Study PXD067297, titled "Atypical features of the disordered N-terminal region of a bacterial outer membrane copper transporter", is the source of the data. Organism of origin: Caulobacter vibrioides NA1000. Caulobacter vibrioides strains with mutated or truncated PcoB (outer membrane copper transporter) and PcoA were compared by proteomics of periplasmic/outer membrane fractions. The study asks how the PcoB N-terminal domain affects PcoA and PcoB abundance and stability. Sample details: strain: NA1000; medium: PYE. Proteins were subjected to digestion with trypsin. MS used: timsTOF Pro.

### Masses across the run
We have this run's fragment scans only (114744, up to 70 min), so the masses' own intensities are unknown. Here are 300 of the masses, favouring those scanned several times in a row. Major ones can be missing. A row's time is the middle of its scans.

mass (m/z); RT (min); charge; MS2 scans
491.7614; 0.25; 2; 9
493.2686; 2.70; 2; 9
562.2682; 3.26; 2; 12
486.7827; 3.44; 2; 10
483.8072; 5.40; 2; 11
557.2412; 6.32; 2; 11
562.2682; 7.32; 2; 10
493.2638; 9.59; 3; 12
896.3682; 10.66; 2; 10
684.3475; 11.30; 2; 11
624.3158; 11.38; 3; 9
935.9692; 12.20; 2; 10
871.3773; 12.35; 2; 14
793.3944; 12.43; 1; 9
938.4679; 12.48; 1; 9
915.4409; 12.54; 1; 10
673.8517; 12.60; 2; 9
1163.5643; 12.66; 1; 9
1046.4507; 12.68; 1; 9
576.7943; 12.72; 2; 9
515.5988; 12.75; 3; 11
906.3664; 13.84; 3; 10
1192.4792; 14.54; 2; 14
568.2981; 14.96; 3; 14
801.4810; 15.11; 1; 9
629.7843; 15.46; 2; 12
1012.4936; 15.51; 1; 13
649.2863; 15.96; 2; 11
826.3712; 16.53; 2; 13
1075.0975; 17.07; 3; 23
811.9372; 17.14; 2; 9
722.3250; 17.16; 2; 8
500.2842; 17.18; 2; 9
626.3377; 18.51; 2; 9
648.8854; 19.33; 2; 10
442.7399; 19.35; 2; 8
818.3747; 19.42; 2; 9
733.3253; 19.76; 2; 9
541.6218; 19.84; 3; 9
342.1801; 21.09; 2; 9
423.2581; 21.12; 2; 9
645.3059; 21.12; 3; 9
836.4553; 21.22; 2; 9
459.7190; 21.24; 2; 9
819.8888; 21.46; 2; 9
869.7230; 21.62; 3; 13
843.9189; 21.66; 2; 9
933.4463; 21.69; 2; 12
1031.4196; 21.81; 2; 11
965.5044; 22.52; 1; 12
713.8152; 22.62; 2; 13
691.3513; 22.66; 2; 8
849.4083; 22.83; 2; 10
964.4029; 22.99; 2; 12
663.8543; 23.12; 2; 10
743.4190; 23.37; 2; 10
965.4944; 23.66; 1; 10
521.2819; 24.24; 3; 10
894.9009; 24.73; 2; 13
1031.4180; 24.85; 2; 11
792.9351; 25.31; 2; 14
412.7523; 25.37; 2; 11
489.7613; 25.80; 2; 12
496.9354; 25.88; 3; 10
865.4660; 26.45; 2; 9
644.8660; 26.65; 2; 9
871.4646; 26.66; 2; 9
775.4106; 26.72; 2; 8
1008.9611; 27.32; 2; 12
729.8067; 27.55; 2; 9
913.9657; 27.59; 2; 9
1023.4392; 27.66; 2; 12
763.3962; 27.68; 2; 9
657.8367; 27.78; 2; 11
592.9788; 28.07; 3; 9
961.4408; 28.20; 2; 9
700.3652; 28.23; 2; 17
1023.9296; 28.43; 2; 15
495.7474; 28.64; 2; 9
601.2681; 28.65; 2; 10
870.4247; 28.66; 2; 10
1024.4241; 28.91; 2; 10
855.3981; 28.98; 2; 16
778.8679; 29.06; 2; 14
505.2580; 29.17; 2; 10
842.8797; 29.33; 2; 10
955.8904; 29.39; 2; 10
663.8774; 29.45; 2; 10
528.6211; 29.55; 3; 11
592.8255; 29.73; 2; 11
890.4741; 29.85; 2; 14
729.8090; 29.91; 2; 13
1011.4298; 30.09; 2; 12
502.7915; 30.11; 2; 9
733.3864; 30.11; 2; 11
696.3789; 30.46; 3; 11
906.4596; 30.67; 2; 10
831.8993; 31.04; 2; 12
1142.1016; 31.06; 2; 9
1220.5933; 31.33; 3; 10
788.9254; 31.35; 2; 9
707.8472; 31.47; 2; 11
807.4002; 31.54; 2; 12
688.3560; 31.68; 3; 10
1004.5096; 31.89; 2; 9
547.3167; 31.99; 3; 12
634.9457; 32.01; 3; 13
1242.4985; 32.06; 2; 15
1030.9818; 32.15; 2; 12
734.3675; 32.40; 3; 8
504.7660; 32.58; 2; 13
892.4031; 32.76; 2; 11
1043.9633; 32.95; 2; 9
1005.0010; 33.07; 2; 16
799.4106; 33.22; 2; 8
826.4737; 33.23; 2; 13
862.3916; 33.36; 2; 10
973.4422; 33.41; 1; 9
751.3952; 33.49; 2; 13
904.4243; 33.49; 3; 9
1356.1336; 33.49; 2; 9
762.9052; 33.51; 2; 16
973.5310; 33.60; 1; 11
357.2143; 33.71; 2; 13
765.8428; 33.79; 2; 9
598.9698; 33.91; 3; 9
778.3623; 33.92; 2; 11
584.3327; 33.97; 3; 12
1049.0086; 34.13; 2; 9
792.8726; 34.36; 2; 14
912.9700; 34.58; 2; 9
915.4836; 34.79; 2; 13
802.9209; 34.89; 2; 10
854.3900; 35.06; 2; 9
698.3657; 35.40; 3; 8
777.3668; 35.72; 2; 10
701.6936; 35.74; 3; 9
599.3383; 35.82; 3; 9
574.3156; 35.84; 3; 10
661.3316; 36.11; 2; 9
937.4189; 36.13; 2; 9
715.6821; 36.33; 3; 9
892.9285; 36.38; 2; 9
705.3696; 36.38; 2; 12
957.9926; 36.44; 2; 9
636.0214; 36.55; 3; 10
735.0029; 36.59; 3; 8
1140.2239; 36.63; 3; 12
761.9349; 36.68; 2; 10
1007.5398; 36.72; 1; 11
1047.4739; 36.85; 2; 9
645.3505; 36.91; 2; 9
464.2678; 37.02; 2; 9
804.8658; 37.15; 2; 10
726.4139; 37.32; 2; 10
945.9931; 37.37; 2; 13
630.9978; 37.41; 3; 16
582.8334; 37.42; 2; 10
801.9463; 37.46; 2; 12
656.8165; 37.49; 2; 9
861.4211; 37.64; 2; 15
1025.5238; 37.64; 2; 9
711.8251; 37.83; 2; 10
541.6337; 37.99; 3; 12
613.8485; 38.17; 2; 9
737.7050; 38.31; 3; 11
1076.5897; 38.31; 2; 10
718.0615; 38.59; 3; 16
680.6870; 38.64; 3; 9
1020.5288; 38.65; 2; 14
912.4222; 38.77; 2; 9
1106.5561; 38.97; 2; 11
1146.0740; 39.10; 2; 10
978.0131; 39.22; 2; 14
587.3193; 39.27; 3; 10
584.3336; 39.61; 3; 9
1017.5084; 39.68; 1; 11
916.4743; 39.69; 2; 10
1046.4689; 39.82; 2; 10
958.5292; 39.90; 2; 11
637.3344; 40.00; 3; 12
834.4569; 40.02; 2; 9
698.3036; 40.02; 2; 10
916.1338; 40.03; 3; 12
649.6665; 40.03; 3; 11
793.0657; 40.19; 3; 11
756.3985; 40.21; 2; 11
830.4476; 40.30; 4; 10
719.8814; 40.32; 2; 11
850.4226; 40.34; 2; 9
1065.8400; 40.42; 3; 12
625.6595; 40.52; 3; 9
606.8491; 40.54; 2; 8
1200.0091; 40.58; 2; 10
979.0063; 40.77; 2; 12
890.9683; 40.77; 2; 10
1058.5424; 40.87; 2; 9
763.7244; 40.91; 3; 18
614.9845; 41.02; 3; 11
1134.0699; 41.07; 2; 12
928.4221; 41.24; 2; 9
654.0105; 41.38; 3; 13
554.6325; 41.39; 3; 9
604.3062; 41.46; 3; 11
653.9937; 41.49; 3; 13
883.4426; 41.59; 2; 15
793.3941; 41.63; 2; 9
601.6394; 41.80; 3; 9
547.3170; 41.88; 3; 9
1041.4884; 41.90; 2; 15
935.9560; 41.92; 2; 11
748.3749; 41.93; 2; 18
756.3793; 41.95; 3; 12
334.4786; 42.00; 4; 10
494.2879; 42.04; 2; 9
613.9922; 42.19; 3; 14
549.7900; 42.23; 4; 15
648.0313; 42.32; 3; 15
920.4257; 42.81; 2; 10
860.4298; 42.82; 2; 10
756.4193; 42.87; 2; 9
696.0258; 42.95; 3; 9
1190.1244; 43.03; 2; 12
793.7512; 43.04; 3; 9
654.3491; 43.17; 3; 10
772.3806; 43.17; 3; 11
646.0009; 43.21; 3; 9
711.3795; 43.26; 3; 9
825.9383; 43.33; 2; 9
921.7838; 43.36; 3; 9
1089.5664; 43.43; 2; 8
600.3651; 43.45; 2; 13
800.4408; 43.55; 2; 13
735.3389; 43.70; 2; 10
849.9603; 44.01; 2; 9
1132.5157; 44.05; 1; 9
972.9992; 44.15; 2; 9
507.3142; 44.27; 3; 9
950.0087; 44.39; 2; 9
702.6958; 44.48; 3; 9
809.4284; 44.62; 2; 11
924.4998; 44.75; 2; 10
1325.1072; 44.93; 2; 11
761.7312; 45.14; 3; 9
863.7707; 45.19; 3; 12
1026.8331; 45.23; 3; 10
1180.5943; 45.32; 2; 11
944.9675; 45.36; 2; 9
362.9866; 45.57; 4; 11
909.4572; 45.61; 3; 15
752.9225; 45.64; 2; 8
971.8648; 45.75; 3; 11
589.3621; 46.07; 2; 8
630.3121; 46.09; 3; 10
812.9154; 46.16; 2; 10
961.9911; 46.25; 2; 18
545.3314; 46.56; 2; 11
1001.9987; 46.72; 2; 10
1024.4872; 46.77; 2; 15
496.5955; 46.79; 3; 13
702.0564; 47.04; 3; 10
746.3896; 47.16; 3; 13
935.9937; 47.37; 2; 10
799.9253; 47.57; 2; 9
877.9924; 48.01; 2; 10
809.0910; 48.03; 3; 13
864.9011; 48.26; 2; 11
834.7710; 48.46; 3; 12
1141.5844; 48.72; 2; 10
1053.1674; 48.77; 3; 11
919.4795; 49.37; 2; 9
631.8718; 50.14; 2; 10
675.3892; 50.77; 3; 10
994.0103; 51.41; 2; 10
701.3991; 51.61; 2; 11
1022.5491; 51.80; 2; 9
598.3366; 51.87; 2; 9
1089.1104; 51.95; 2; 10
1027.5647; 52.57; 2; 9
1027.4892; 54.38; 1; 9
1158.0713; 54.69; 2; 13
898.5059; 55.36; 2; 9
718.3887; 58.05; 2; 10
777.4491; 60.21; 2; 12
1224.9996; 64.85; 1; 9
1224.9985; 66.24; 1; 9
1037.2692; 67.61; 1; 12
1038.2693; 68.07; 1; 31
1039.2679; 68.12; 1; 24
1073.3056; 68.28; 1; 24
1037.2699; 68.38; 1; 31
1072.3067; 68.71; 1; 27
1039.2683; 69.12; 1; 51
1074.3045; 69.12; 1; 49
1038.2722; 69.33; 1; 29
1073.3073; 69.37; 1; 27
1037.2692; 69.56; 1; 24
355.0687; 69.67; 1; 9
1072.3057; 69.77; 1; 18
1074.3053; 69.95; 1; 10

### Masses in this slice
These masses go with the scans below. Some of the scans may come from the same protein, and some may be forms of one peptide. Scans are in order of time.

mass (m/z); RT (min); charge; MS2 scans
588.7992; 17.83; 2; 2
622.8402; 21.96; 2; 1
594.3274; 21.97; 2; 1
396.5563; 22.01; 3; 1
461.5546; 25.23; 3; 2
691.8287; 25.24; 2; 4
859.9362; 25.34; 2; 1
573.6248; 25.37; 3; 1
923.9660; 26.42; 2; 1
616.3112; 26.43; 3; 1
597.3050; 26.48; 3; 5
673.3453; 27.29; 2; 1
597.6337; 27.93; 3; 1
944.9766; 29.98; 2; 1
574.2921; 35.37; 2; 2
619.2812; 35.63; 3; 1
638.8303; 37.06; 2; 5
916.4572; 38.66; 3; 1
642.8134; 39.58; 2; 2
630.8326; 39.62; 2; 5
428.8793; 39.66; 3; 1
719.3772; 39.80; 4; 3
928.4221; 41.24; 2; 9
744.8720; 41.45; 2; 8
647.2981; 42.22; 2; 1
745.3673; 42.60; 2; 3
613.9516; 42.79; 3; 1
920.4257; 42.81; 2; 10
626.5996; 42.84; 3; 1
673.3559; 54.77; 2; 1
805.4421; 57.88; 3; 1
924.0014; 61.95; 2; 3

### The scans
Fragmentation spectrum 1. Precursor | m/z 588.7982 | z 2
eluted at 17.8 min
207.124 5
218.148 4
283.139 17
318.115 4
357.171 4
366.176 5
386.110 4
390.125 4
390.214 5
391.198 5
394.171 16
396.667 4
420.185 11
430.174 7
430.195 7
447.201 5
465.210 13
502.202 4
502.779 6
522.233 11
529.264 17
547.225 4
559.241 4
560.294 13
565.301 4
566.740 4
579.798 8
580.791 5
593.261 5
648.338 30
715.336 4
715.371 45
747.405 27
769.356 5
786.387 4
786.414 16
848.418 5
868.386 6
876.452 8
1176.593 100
Annotated peaks:
mz,ion
218.148,y2 +AK
648.338,y6
747.405,y7 +V
876.452,y8 +E
502.779,y9^2 +K
560.294,y10^2 +D
430.195,b4
529.264,b5 +V
715.336,b7 +GE
283.139,b3-H2O
579.798,p-H2O^2
1176.593,p
318.115,GEM internal
Call: GDKEVGEMIAK, 0.99

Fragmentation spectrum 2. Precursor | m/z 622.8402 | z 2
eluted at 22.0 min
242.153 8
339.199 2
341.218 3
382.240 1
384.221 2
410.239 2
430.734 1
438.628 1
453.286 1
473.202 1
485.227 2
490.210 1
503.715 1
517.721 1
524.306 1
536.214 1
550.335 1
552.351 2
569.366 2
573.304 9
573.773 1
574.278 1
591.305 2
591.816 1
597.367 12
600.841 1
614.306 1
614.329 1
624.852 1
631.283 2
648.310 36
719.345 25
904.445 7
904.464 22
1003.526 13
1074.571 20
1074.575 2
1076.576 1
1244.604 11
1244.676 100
Annotated peaks:
mz,ion
648.310,y6
719.345,y7 +A
904.464,y8 +K[Carbamidomethyl]
1003.526,y9 +V
1074.571,y10 +A
573.304,y11^2 +A
242.153,b3 +VAA
341.218,b4 +V
597.367,b6 +K[Carbamidomethyl]A
631.283,y6-NH3
339.199,b7-NH3^2
614.329,p-NH3^2
1244.676,p
Call: VAAVK[Carbamidomethyl]APGFGDR, 0.90

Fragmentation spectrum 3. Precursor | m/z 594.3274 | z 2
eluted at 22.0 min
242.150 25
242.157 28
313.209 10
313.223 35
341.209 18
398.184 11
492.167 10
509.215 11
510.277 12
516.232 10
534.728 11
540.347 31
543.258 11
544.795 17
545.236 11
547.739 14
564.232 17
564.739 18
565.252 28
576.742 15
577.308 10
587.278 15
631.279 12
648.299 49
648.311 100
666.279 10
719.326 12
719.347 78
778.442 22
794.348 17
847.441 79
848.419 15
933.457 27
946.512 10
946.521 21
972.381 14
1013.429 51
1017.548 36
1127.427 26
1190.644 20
Compared with scan 2, the neutral mass is about 57.03 Da lighter. Recurring here: scan 2's b3, y6 and y7. Moved by the same mass, divided by the ion's charge: that scan's b6 to 540.347, y8 to 847.441, y9 to 946.512, y10 to 1017.548, y11^2 to 544.795.
Annotated peaks:
mz,ion
648.311,y6
719.347,y7 +A
847.441,y8 +K
946.512,y9 +V
1017.548,y10 +A
544.795,y11^2 +A
242.150,b3 +VAA
540.347,b6 +VKA
631.279,y6-NH3
Call: VAAVKAPGFGDR, 0.99

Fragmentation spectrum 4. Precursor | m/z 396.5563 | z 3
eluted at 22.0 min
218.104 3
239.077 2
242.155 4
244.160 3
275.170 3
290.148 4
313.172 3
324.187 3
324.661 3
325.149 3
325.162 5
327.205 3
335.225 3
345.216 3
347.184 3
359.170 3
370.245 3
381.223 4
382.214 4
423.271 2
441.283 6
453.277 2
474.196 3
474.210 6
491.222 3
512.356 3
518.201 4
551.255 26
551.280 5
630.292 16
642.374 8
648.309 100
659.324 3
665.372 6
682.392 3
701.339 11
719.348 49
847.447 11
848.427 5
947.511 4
The same neutral mass as scan 3, in a different charge state and at about the same time. The peaks in common include that scan's b3, y6, y7 and y8.
Annotated peaks:
mz,ion
290.148,y2 +DR
551.255,y5 +GFG
648.309,y6 +P
324.661,y6^2
719.348,y7 +A
847.447,y8 +K
242.155,b3 +VAA
630.292,y6-H2O
701.339,y7-H2O
359.170,PGFG internal
370.245,AAVK internal
Call: VAAVKAPGFGDR, 0.99

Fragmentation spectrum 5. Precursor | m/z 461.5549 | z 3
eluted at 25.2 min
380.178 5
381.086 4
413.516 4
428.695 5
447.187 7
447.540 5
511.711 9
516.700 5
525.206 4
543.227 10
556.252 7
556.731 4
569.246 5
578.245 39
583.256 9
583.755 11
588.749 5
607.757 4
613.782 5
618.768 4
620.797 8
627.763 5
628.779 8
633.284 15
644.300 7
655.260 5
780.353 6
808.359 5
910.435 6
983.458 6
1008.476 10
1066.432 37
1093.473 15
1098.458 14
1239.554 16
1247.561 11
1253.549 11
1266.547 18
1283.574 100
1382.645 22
Annotated peaks: none made
Call: no peptide assigned

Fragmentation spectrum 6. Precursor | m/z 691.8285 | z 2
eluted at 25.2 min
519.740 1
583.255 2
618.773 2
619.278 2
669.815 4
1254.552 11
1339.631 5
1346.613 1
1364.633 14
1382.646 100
Annotated peaks: none made
Call: unknown

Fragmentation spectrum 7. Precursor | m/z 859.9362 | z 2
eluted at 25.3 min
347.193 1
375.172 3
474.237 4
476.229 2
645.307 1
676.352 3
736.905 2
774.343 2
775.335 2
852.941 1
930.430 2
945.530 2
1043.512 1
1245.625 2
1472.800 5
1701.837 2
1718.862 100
Annotated peaks:
mz,ion
347.193,y3 +EAK
476.229,y4 +E
676.352,y6 +TV
945.530,y9 +GVI
1245.625,y12 +GNE
1472.800,y14 +KV
736.905,y14^2
375.172,b3 +MDK
474.237,b4 +V
645.307,b6 +GN
774.343,b7 +E
930.430,b9 +GV
1043.512,b10 +I
1718.862,p
Call: MDKVGNEGVITVEEAK, 0.99

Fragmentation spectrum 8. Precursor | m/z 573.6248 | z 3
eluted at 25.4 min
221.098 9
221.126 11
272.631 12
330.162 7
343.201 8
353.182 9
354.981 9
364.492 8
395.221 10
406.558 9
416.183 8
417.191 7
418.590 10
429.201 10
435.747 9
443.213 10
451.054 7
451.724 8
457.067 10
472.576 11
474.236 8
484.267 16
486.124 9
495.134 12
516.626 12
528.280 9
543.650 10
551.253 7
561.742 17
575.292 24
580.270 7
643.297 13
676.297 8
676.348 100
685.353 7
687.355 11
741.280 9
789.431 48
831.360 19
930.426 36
The same neutral mass as scan 7, at another charge and at about the same time. Shared peaks include scan 7's b4, b9 and y6.
Annotated peaks:
mz,ion
575.292,y5
676.348,y6 +T
789.431,y7 +I
395.221,y7^2
474.236,b4
831.360,b8
416.183,b8^2
930.426,b9 +V
330.162,y3-NH3
435.747,y8-H2O^2
Call: MDKVGNEGVITVEEAK, 0.90

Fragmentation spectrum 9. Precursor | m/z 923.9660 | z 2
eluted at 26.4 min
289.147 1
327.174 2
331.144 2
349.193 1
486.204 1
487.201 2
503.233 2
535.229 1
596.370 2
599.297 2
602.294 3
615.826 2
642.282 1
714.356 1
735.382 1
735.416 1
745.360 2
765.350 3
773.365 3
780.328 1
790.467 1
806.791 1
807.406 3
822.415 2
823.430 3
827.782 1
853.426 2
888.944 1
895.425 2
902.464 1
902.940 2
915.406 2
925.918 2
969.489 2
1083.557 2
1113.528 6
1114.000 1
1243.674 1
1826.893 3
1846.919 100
Annotated peaks:
mz,ion
503.233,b4
602.294,b5 +V
773.365,b7 +GN
486.204,b4-NH3
642.282,b6-NH3
1846.919,p
Call: AMDK[Carbamidomethyl]VGNEGVITVEEAK, 0.30; or [Carbamidomethyl]-AMDKVGNEGVITVEEAK, 0.05; or anything else, 0.65

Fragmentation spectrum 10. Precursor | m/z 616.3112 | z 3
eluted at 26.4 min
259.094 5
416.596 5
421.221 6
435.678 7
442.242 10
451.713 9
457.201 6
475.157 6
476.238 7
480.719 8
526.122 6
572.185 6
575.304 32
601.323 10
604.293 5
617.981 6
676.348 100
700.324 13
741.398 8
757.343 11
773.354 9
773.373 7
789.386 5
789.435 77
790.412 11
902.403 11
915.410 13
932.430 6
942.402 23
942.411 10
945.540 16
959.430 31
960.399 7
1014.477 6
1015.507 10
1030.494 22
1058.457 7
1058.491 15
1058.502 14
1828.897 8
Annotated peaks:
mz,ion
476.238,y4
575.304,y5 +V
676.348,y6 +T
789.435,y7 +I
945.540,y9 +GV
773.354,b7
902.403,b8 +E
451.713,b8^2
959.430,b9 +G
1058.491,b10 +V
942.402,b9-NH3
1030.494,a10
259.094,EE internal
Call: AMDK[Carbamidomethyl]VGNEGVITVEEAK, 0.30; or [Carbamidomethyl]-AMDKVGNEGVITVEEAK, 0.05; or anything else, 0.65

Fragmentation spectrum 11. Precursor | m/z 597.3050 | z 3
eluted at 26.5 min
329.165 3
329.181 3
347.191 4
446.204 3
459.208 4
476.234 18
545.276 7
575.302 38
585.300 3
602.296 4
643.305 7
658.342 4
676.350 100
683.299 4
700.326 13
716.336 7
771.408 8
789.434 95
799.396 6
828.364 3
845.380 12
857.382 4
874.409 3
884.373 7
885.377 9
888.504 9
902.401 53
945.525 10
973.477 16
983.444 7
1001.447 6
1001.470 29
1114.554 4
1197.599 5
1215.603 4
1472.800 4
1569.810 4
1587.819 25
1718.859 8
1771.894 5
Compared with scan 7, the neutral mass is about 71.04 Da heavier. The peaks in common include scan 7's y3, y4, y6, y9 and y14. Shifted by that mass: that scan's b3 to 446.204 (b4 here), b4 to 545.276 (b5 here), b6 to 716.336 (b7 here), b7 to 845.380 (b8 here), b9 to 1001.470 (b10 here).
Annotated peaks:
mz,ion
347.191,y3 +EAK
476.234,y4 +E
575.302,y5 +V
676.350,y6 +T
789.434,y7 +I
888.504,y8 +V
945.525,y9 +G
1472.800,y14
1587.819,y15 +D
1718.859,y16 +M
446.204,b4
545.276,b5 +V
602.296,b6 +G
716.336,b7 +N
845.380,b8 +E
902.401,b9 +G
1001.470,b10 +V
1114.554,b11 +I
1215.603,b12 +T
329.181,y3-H2O
459.208,y4-NH3
658.342,y6-H2O
1569.810,y15-H2O
885.377,b9-NH3
1197.599,b12-H2O
874.409,a9
973.477,a10
Call: AMDKVGNEGVITVEEAK, 0.99

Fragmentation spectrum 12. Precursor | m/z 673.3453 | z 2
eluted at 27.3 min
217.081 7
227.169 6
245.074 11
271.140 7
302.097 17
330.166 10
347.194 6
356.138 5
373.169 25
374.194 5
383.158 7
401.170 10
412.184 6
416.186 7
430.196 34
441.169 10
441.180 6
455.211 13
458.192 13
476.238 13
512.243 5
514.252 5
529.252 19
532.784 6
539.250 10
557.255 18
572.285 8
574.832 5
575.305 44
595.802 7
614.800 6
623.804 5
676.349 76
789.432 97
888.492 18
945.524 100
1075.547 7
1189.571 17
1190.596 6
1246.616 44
Annotated peaks:
mz,ion
347.194,y3 +EAK
476.238,y4 +E
575.305,y5 +V
676.349,y6 +T
789.432,y7 +I
888.492,y8 +V
945.524,y9 +G
1246.616,y12 +GN[Deamidated]E
623.804,y12^2
401.170,b4
458.192,b5 +G
557.255,b6 +V
330.166,y3-NH3
614.800,y12-H2O^2
383.158,b4-H2O
441.169,b5-NH3
539.250,b6-H2O
373.169,a4
430.196,a5
217.081,N[Deamidated]E-CO internal
245.074,N[Deamidated]E internal
302.097,GN[Deamidated]E internal
Call: VGN[Deamidated]EGVITVEEAK, 0.35; or anything else, 0.65

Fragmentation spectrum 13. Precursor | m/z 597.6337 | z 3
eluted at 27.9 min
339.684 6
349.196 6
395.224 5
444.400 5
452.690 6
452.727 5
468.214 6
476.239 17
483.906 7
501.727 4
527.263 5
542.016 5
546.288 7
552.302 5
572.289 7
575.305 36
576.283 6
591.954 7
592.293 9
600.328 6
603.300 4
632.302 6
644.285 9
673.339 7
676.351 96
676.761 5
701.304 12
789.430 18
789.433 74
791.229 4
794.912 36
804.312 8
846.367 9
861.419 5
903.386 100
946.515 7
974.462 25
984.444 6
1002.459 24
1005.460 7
Against scan 11, the neutral mass is about 0.99 Da heavier. Recurring here: that scan's y4, y5, y6 and y7. Shifted by that mass: that scan's b8 to 846.367, b9 to 903.386, b10 to 1002.459.
Annotated peaks:
mz,ion
476.239,y4
575.305,y5 +V
676.351,y6 +T
789.433,y7 +I
395.224,y7^2
673.339,y13^2
794.912,y15^2 +DK
846.367,b8
903.386,b9 +G
1002.459,b10 +V
501.727,b10^2
527.263,b5-H2O
984.444,b10-H2O
974.462,a10
591.954,p-NH3^3
592.293,p-NH3^3 13C
Call: AMDKVGN[Deamidated]EGVITVEEAK, 0.95

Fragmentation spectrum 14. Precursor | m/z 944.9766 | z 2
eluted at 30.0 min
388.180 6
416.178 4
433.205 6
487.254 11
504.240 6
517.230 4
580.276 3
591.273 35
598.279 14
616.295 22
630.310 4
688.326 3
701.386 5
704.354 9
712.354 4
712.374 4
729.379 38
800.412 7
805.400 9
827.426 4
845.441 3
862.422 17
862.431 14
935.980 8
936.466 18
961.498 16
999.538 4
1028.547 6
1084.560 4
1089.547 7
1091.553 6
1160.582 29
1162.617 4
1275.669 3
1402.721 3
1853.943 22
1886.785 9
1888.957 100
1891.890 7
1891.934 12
Annotated peaks:
mz,ion
433.205,y4
504.240,y5 +A
591.273,y6 +S
704.354,y7 +I
805.400,y8 +T
862.422,y9 +G
961.498,y10 +V
1089.547,y11 +Q
1160.582,y12 +A
1402.721,y14 +EI
487.254,b5
616.295,b6 +E
729.379,b7 +I
800.412,b8 +A
1084.560,b11 +QVG
416.178,y4-NH3
598.279,b6-H2O
712.354,b7-NH3
701.386,a7
935.980,p-H2O^2
936.466,p-NH3^2
1888.957,p
388.180,TTNA internal
Call: VTTNAEIAQVGTISANGDK, 0.90

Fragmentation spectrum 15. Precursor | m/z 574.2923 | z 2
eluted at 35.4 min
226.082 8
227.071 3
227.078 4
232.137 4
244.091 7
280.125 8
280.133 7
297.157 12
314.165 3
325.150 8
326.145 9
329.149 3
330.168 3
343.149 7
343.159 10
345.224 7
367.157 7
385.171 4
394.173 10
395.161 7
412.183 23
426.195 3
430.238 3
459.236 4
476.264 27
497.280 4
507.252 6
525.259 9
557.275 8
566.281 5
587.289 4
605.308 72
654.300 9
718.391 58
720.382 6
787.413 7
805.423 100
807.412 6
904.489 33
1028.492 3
Annotated peaks:
mz,ion
232.137,y2 +GR
345.224,y3 +L
476.264,y4 +M
605.308,y5 +E
718.391,y6 +L
805.423,y7 +S
904.489,y8 +V
244.091,b2 +EN
343.159,b3 +V
459.236,y4-NH3
587.289,y5-H2O
787.413,y7-H2O
226.082,b2-H2O
325.150,b3-H2O
412.183,b4-H2O
525.259,b5-H2O
654.300,b6-H2O
330.168,SLE internal
Call: ENVSLEMLGR, 0.99

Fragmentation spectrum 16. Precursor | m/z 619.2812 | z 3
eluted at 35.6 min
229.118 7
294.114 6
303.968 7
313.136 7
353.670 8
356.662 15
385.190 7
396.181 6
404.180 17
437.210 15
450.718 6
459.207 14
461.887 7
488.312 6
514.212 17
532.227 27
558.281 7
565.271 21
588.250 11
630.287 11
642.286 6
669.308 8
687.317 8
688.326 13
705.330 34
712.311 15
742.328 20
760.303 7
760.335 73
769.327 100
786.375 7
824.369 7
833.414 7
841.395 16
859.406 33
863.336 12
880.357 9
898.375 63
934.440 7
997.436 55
Annotated peaks:
mz,ion
437.210,y3 +FDR
565.271,y4 +Q
712.311,y5 +M[Oxidation]
356.662,y5^2
769.327,y6 +G
898.375,y7 +E
997.436,y8 +V
532.227,b5
760.335,b7 +LD
859.406,b8 +V
705.330,y6-CH4SO
880.357,y7-H2O
514.212,b5-H2O
742.328,b7-H2O
841.395,b8-H2O
229.118,LD internal
459.207,TELD internal
Call: TAETELDVVEGM[Oxidation]QFDR, 0.99

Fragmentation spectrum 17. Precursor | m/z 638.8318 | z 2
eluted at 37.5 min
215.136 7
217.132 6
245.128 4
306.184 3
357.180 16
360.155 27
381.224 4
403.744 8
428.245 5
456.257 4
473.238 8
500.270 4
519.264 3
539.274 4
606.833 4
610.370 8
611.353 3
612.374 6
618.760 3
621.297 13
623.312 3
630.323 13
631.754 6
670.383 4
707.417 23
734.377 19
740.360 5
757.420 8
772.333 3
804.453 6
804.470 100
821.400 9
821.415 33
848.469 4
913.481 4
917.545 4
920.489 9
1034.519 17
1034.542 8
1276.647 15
Annotated peaks:
mz,ion
621.297,y5
734.377,y6 +L
821.415,y7 +S
920.489,y8 +V
1034.519,y9 +N
357.180,b3 +LEN
670.383,y6-CH4SO
757.420,y7-CH4SO
215.136,a2
606.833,p-CH4SO^2
630.323,p-NH3^2
1276.647,p
Call: LENVSLEM[Oxidation]LGR, 0.99

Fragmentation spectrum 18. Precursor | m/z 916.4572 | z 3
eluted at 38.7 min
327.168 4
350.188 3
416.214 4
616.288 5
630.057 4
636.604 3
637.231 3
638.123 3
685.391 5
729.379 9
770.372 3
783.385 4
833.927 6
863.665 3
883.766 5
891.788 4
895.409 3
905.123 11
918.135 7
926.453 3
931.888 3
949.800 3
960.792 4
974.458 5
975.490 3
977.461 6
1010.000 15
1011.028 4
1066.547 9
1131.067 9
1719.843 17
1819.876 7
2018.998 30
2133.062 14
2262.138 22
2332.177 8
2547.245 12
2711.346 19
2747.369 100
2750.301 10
Annotated peaks:
mz,ion
1819.876,y18
2018.998,y20 +AQ
1010.000,y20^2
1066.547,y21^2 +I
1131.067,y22^2 +E
2332.177,y23 +A
2547.245,y25 +TN
416.214,b4
616.288,b6 +AE
729.379,b7 +I
783.385,b8-NH3
2747.369,p
Call: VTTNAEIAQVGTISAN[Deamidated]GDKEVGEMIAK, 0.30; or VTTNAEIAQ[Deamidated]VGTISANGDKEVGEMIAK, 0.25; or anything else, 0.45

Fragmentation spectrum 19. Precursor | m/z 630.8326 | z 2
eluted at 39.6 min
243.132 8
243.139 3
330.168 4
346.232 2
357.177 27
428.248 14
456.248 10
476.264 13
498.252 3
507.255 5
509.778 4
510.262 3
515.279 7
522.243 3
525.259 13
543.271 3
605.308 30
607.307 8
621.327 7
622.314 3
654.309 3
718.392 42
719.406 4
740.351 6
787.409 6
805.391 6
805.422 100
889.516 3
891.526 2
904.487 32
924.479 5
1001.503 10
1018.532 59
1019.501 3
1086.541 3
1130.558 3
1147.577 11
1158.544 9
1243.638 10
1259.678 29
Relative to scan 17, this peptide measures about 16.00 Da lighter. Recurring here: scan 17's b3. Moved by the same mass: that scan's y5 to 605.308, y6 to 718.392, y7 to 805.422, y8 to 904.487, y9 to 1018.532.
Annotated peaks:
mz,ion
476.264,y4
605.308,y5 +E
718.392,y6 +L
805.422,y7 +S
904.487,y8 +V
1018.532,y9 +N
509.778,y9^2
1147.577,y10 +E
243.132,b2 +LE
357.177,b3 +N
456.248,b4 +V
543.271,b5 +S
1086.541,b10
787.409,y7-H2O
1001.503,y9-NH3
1130.558,y10-NH3
525.259,b5-H2O
428.248,a4
515.279,a5
622.314,p-NH3^2
330.168,SLE internal
Call: LENVSLEMLGR, 0.99

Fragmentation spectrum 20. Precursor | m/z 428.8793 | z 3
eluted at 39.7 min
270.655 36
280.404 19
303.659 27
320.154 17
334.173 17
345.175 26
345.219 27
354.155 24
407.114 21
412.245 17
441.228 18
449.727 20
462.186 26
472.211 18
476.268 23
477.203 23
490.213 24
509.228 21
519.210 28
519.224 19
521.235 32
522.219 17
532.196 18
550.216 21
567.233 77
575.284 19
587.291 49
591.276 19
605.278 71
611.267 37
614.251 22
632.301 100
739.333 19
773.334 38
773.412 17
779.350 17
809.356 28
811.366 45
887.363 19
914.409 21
Annotated peaks: none made
Call: unidentified

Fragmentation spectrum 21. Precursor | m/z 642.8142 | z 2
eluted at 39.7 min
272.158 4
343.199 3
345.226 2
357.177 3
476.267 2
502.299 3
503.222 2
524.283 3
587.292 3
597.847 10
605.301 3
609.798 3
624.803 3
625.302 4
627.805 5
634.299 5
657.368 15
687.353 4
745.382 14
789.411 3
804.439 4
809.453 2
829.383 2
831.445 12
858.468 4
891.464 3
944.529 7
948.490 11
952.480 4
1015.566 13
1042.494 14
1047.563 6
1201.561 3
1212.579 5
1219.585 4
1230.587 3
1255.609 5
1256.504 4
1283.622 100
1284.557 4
Annotated peaks:
mz,ion
345.226,y3 +LGR
476.267,y4 +M
829.383,y7 +SLE[Cation:Al]
1042.494,y9 +NV
357.177,b3 +LEN
634.299,p-NH3^2
Call: LENVSLEMLGR plus an aluminium ion in place of three protons (+23.958 Da), site not determined, 0.40; or anything else, 0.60

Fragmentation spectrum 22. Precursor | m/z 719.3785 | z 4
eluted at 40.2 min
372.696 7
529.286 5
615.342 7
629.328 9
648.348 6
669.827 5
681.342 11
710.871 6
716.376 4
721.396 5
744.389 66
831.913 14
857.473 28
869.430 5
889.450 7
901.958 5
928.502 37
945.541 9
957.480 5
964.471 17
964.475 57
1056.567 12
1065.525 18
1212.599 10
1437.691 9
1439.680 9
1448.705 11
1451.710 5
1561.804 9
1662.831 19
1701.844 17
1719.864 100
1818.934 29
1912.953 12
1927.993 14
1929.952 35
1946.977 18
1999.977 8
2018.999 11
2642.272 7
Annotated peaks:
mz,ion
648.348,y6
681.342,y13^2
1448.705,y14 +S
1561.804,y15 +I
1662.831,y16 +T
831.913,y16^2
1719.864,y17 +G
1818.934,y18 +V
1946.977,y19 +Q
615.342,b6
744.389,b7 +E
372.696,b7^2
857.473,b8 +I
928.502,b9 +A
1056.567,b10 +Q
1701.844,y17-H2O
1929.952,y19-NH3
1999.977,y20-H2O
Call: KVTTNAEIAQVGTISANGDKEVGEMIAK, 0.90

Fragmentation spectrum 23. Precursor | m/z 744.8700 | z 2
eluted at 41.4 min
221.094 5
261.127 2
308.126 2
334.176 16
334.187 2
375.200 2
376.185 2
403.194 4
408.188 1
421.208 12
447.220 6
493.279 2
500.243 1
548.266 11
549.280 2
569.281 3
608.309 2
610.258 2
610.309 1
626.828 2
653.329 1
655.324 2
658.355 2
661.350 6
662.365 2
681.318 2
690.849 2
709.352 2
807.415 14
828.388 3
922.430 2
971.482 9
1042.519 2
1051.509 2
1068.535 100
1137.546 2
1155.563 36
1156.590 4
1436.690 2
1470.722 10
Annotated peaks:
mz,ion
447.220,y4
548.266,y5 +T
661.350,y6 +I
971.482,y8 +YF
1068.535,y9 +P
1155.563,y10 +S
221.094,b2 +GY
334.176,b3 +L
421.208,b4 +S
681.318,b6 +PY
828.388,b7 +F
1042.519,b9 +IT
1051.509,y9-NH3
1137.546,y10-H2O
569.281,y10-H2O^2
403.194,b4-H2O
500.243,b5-H2O
653.329,a6
408.188,PYF internal
Call: GYLSPYFITNADK, 0.99

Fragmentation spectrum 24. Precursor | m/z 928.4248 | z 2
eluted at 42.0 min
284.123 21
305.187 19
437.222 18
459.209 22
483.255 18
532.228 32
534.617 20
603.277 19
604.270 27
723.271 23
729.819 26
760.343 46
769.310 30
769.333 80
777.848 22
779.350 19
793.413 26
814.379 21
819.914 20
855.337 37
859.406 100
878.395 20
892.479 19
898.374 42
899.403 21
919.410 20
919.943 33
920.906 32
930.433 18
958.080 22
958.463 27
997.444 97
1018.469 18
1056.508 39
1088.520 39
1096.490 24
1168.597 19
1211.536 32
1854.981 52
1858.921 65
The same neutral mass as scan 16, at another charge, but 6 min later. The peaks in common include scan 16's b5, b7, b8, y6, y7 and y8.
Annotated peaks:
mz,ion
437.222,y3 +FDR
769.333,y6 +GM[Oxidation]Q
898.374,y7 +E
997.444,y8 +V
1096.490,y9 +V
1211.536,y10 +D
777.848,y13^2 +TEL
532.228,b5
760.343,b7 +LD
859.406,b8 +V
958.463,b9 +V
284.123,b3-H2O
919.410,p-H2O^2
459.209,TELD internal
Call: TAETELDVVEGM[Oxidation]QFDR, 0.99

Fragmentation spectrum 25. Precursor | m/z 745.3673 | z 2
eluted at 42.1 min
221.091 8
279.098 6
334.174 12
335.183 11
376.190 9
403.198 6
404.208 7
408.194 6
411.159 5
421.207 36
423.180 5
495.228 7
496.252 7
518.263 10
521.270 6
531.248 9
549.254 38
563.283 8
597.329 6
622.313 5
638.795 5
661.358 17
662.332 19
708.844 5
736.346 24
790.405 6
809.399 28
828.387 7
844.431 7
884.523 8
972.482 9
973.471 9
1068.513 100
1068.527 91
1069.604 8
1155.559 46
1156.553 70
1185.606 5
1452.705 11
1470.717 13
Relative to scan 23, this peptide measures about 0.99 Da heavier. Recurring here: scan 23's b2, b3, b4 and b7. Shifted by that mass: that scan's y5 to 549.254, y6 to 662.332, y10 to 1156.553.
Annotated peaks:
mz,ion
549.254,y5
662.332,y6 +I
809.399,y7 +F
1156.553,y10 +SPY
221.091,b2 +GY
334.174,b3 +L
421.207,b4 +S
518.263,b5 +P
828.387,b7 +YF
403.198,b4-H2O
736.346,p-H2O^2
521.270,PYFI internal
Call: GYLSPYFITN[Deamidated]ADK, 0.85; or anything else, 0.15

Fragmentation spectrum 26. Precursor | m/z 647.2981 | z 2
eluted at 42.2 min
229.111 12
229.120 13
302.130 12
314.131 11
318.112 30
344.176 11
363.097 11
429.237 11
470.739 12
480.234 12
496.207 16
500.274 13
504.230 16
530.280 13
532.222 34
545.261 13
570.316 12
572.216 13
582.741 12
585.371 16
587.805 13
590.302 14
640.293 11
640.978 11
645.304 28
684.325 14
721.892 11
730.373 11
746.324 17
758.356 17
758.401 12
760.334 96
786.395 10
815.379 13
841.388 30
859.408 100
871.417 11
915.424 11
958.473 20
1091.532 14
Against scan 16, this peptide measures about 562.24 Da lighter. The peaks in common include that scan's b5, b7 and b8.
Annotated peaks:
mz,ion
302.130,b3 +TAE
532.222,b5 +TE
645.304,b6 +L
760.334,b7 +D
859.408,b8 +V
958.473,b9 +V
318.112,y3-H2O
841.388,b8-H2O
504.230,a5
Call: TAETELDVVEGM, 0.99

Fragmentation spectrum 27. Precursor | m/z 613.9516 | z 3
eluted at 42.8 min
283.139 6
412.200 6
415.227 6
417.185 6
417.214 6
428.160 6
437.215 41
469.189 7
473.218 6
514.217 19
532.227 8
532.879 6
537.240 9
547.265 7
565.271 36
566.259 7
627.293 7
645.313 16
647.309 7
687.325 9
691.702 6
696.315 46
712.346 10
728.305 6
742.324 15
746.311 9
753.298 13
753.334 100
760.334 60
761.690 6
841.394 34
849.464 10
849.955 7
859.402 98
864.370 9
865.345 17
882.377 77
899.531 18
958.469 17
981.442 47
Compared with scan 16, this peptide measures about 15.99 Da lighter. The peaks in common include that scan's b5, b7, b8, y3 and y4. Shifted by that mass: scan 16's y5 to 696.315, y6 to 753.334, y7 to 882.377, y8 to 981.442.
Annotated peaks:
mz,ion
437.215,y3 +FDR
565.271,y4 +Q
283.139,y4^2
696.315,y5 +M
753.334,y6 +G
882.377,y7 +E
981.442,y8 +V
532.227,b5
645.313,b6 +L
760.334,b7 +D
859.402,b8 +V
958.469,b9 +V
547.265,y4-H2O
864.370,y7-H2O
865.345,y7-NH3
514.217,b5-H2O
627.293,b6-H2O
742.324,b7-H2O
841.394,b8-H2O
Call: TAETELDVVEGMQFDR, 0.99

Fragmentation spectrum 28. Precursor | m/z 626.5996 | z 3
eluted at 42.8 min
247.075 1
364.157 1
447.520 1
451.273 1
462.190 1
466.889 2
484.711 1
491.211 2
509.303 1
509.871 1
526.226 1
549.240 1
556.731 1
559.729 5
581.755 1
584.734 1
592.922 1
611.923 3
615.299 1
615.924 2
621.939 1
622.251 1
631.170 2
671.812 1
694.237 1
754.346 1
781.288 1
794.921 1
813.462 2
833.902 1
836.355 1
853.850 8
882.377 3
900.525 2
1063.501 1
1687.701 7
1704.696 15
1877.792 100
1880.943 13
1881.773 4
Annotated peaks:
mz,ion
882.377,y7
526.226,y13^3
592.922,y15^3 +AE
1063.501,y9-NH3
1687.701,y14-H2O
1877.792,p
Call: TAETELDVVEGMQFDR plus a calcium ion in place of two protons (+37.947 Da), site not determined, 0.40; or anything else, 0.60

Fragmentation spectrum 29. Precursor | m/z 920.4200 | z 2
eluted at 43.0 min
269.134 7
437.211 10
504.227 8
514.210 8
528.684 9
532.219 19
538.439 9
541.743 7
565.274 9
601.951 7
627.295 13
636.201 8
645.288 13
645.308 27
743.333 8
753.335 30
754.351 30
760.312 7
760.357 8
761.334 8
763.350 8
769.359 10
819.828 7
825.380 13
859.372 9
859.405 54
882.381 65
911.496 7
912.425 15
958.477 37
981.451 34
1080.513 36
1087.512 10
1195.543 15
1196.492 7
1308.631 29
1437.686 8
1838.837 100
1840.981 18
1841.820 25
The same neutral mass as scan 27, at another charge and at about the same time. The peaks in common include that scan's b6, b8, b9, y3, y4, y6, y7 and y8.
Annotated peaks:
mz,ion
437.211,y3 +FDR
565.274,y4 +Q
753.335,y6 +GM
882.381,y7 +E
981.451,y8 +V
1080.513,y9 +V
1195.543,y10 +D
1308.631,y11 +L
1437.686,y12 +E
532.219,b5
645.308,b6 +L
859.405,b8 +DV
958.477,b9 +V
1087.512,b10 +E
761.334,y13-NH3^2
825.380,y14-H2O^2
514.210,b5-H2O
627.295,b6-H2O
504.227,a5
Call: TAETELDVVEGMQFDR, 0.99

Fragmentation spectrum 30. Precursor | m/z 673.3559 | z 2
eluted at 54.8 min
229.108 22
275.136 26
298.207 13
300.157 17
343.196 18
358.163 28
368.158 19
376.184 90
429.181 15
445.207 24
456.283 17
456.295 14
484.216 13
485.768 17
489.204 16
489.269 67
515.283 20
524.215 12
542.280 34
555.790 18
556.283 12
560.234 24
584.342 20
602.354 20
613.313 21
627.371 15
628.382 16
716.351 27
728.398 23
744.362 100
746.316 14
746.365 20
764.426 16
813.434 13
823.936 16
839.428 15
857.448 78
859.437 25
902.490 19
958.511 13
Annotated peaks:
mz,ion
275.136,y3 +GAQ
376.184,y4 +T
489.269,y5 +L
602.354,y6 +I
744.362,b7
857.448,b8 +I
584.342,y6-H2O
300.157,DIA internal
358.163,LED internal
489.204,MLED internal
Call: AMLEDIAILTGAQ, 0.99

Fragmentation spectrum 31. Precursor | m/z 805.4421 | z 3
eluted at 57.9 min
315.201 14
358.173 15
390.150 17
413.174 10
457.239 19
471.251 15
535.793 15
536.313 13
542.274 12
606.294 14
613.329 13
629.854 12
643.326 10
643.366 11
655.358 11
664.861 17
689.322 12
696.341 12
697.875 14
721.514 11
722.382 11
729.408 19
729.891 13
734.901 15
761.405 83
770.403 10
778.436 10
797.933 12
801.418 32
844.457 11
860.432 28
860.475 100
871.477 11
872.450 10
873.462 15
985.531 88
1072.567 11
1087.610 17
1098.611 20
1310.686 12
Annotated peaks:
mz,ion
761.405,y7
860.475,y8 +V
1087.610,y10 +QV
801.418,b7
872.450,b8 +A
985.531,b9 +I
1098.611,b10 +L
535.793,y10-NH3^2
1310.686,b13-NH3
655.358,b13-H2O^2
844.457,a8
358.173,TGAQ internal
Call: KAMLEDIAILTGAQVVSEDIGIK, 0.45; or KAMLEDIAILTGAQVVSEDLGIK, 0.45

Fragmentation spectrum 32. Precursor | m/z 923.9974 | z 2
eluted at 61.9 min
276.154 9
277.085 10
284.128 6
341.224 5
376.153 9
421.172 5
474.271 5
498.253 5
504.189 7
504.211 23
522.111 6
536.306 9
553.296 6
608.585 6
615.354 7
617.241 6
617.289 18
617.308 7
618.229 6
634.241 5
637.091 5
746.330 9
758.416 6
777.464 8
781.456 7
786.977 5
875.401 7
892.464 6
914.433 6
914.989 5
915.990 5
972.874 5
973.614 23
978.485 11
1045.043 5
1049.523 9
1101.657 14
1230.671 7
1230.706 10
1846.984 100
Annotated peaks:
mz,ion
276.154,y2 +EK
536.306,y4 +LF
1101.657,y9
1230.706,y10 +E
277.085,b2 +M[Oxidation]E
376.153,b3 +V
504.211,b4 +Q
617.289,b5 +L
746.330,b6 +E
553.296,b5-CH4SO
914.989,p-H2O^2
1846.984,p
Call: M[Oxidation]EVQLEEPLILLFEK, 0.99

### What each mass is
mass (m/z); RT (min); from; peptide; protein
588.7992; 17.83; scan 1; GDKEVGEMIAK; groEL
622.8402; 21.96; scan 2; VAAVK[Carbamidomethyl]APGFGDR; groEL
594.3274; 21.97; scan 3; VAAVKAPGFGDR; groEL
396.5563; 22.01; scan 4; VAAVKAPGFGDR; groEL
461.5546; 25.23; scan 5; no label; -
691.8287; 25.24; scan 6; no label; -
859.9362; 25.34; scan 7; MDKVGNEGVITVEEAK; groEL
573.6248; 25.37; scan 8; MDKVGNEGVITVEEAK; groEL
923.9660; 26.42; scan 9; AMDK[Carbamidomethyl]VGNEGVITVEEAK (only a guess); groEL, if the peptide is right
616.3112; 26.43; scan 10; AMDK[Carbamidomethyl]VGNEGVITVEEAK (only a guess); groEL, if the peptide is right
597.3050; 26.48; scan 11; AMDKVGNEGVITVEEAK; groEL
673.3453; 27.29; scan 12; VGN[Deamidated]EGVITVEEAK (only a guess); groEL, if the peptide is right
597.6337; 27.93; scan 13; AMDKVGN[Deamidated]EGVITVEEAK; groEL
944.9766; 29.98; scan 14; VTTNAEIAQVGTISANGDK; groEL
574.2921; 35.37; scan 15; ENVSLEMLGR; groEL
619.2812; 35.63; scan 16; TAETELDVVEGM[Oxidation]QFDR; groEL
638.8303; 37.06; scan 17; LENVSLEM[Oxidation]LGR; groEL
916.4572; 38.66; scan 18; VTTNAEIAQVGTISAN[Deamidated]GDKEVGEMIAK (only a guess); groEL, if the peptide is right
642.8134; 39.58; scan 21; LENVSLEMLGR with an aluminium ion in place of three protons (+23.958 Da) (unlocalised) (only a guess); groEL, if the peptide is right
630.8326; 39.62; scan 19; LENVSLEMLGR; groEL
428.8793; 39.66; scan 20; no label; -
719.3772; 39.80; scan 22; KVTTNAEIAQVGTISANGDKEVGEMIAK; groEL
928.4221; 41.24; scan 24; TAETELDVVEGM[Oxidation]QFDR; groEL
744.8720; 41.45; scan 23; GYLSPYFITNADK; groEL
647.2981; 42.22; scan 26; TAETELDVVEGM; groEL
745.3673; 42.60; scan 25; GYLSPYFITN[Deamidated]ADK; groEL
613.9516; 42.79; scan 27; TAETELDVVEGMQFDR; groEL
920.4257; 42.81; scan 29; TAETELDVVEGMQFDR; groEL
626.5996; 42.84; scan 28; TAETELDVVEGMQFDR, carrying a calcium ion in place of two protons (+37.947 Da) at an undetermined site (only a guess); groEL, if the peptide is right
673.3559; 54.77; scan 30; AMLEDIAILTGAQ; groEL
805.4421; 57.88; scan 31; KAMLEDIAILTGAQVVSEDIGIK (I or L uncertain); groEL
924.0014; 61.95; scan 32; M[Oxidation]EVQLEEPLILLFEK; groEL

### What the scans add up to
- Scans 1, 2, 3, 4, 7, 8, 11, 13, 14, 15, 16, 17, 19, 22, 23, 24, 25, 26, 27, 29, 30, 31 and 32: 14 peptides of Chaperonin GroEL (groEL, B8H163). These scans cover residues 137-225, 273-284 and 286-319 of its 547 residues. Scans 9, 10, 12, 18, 21 and 28 may belong here too.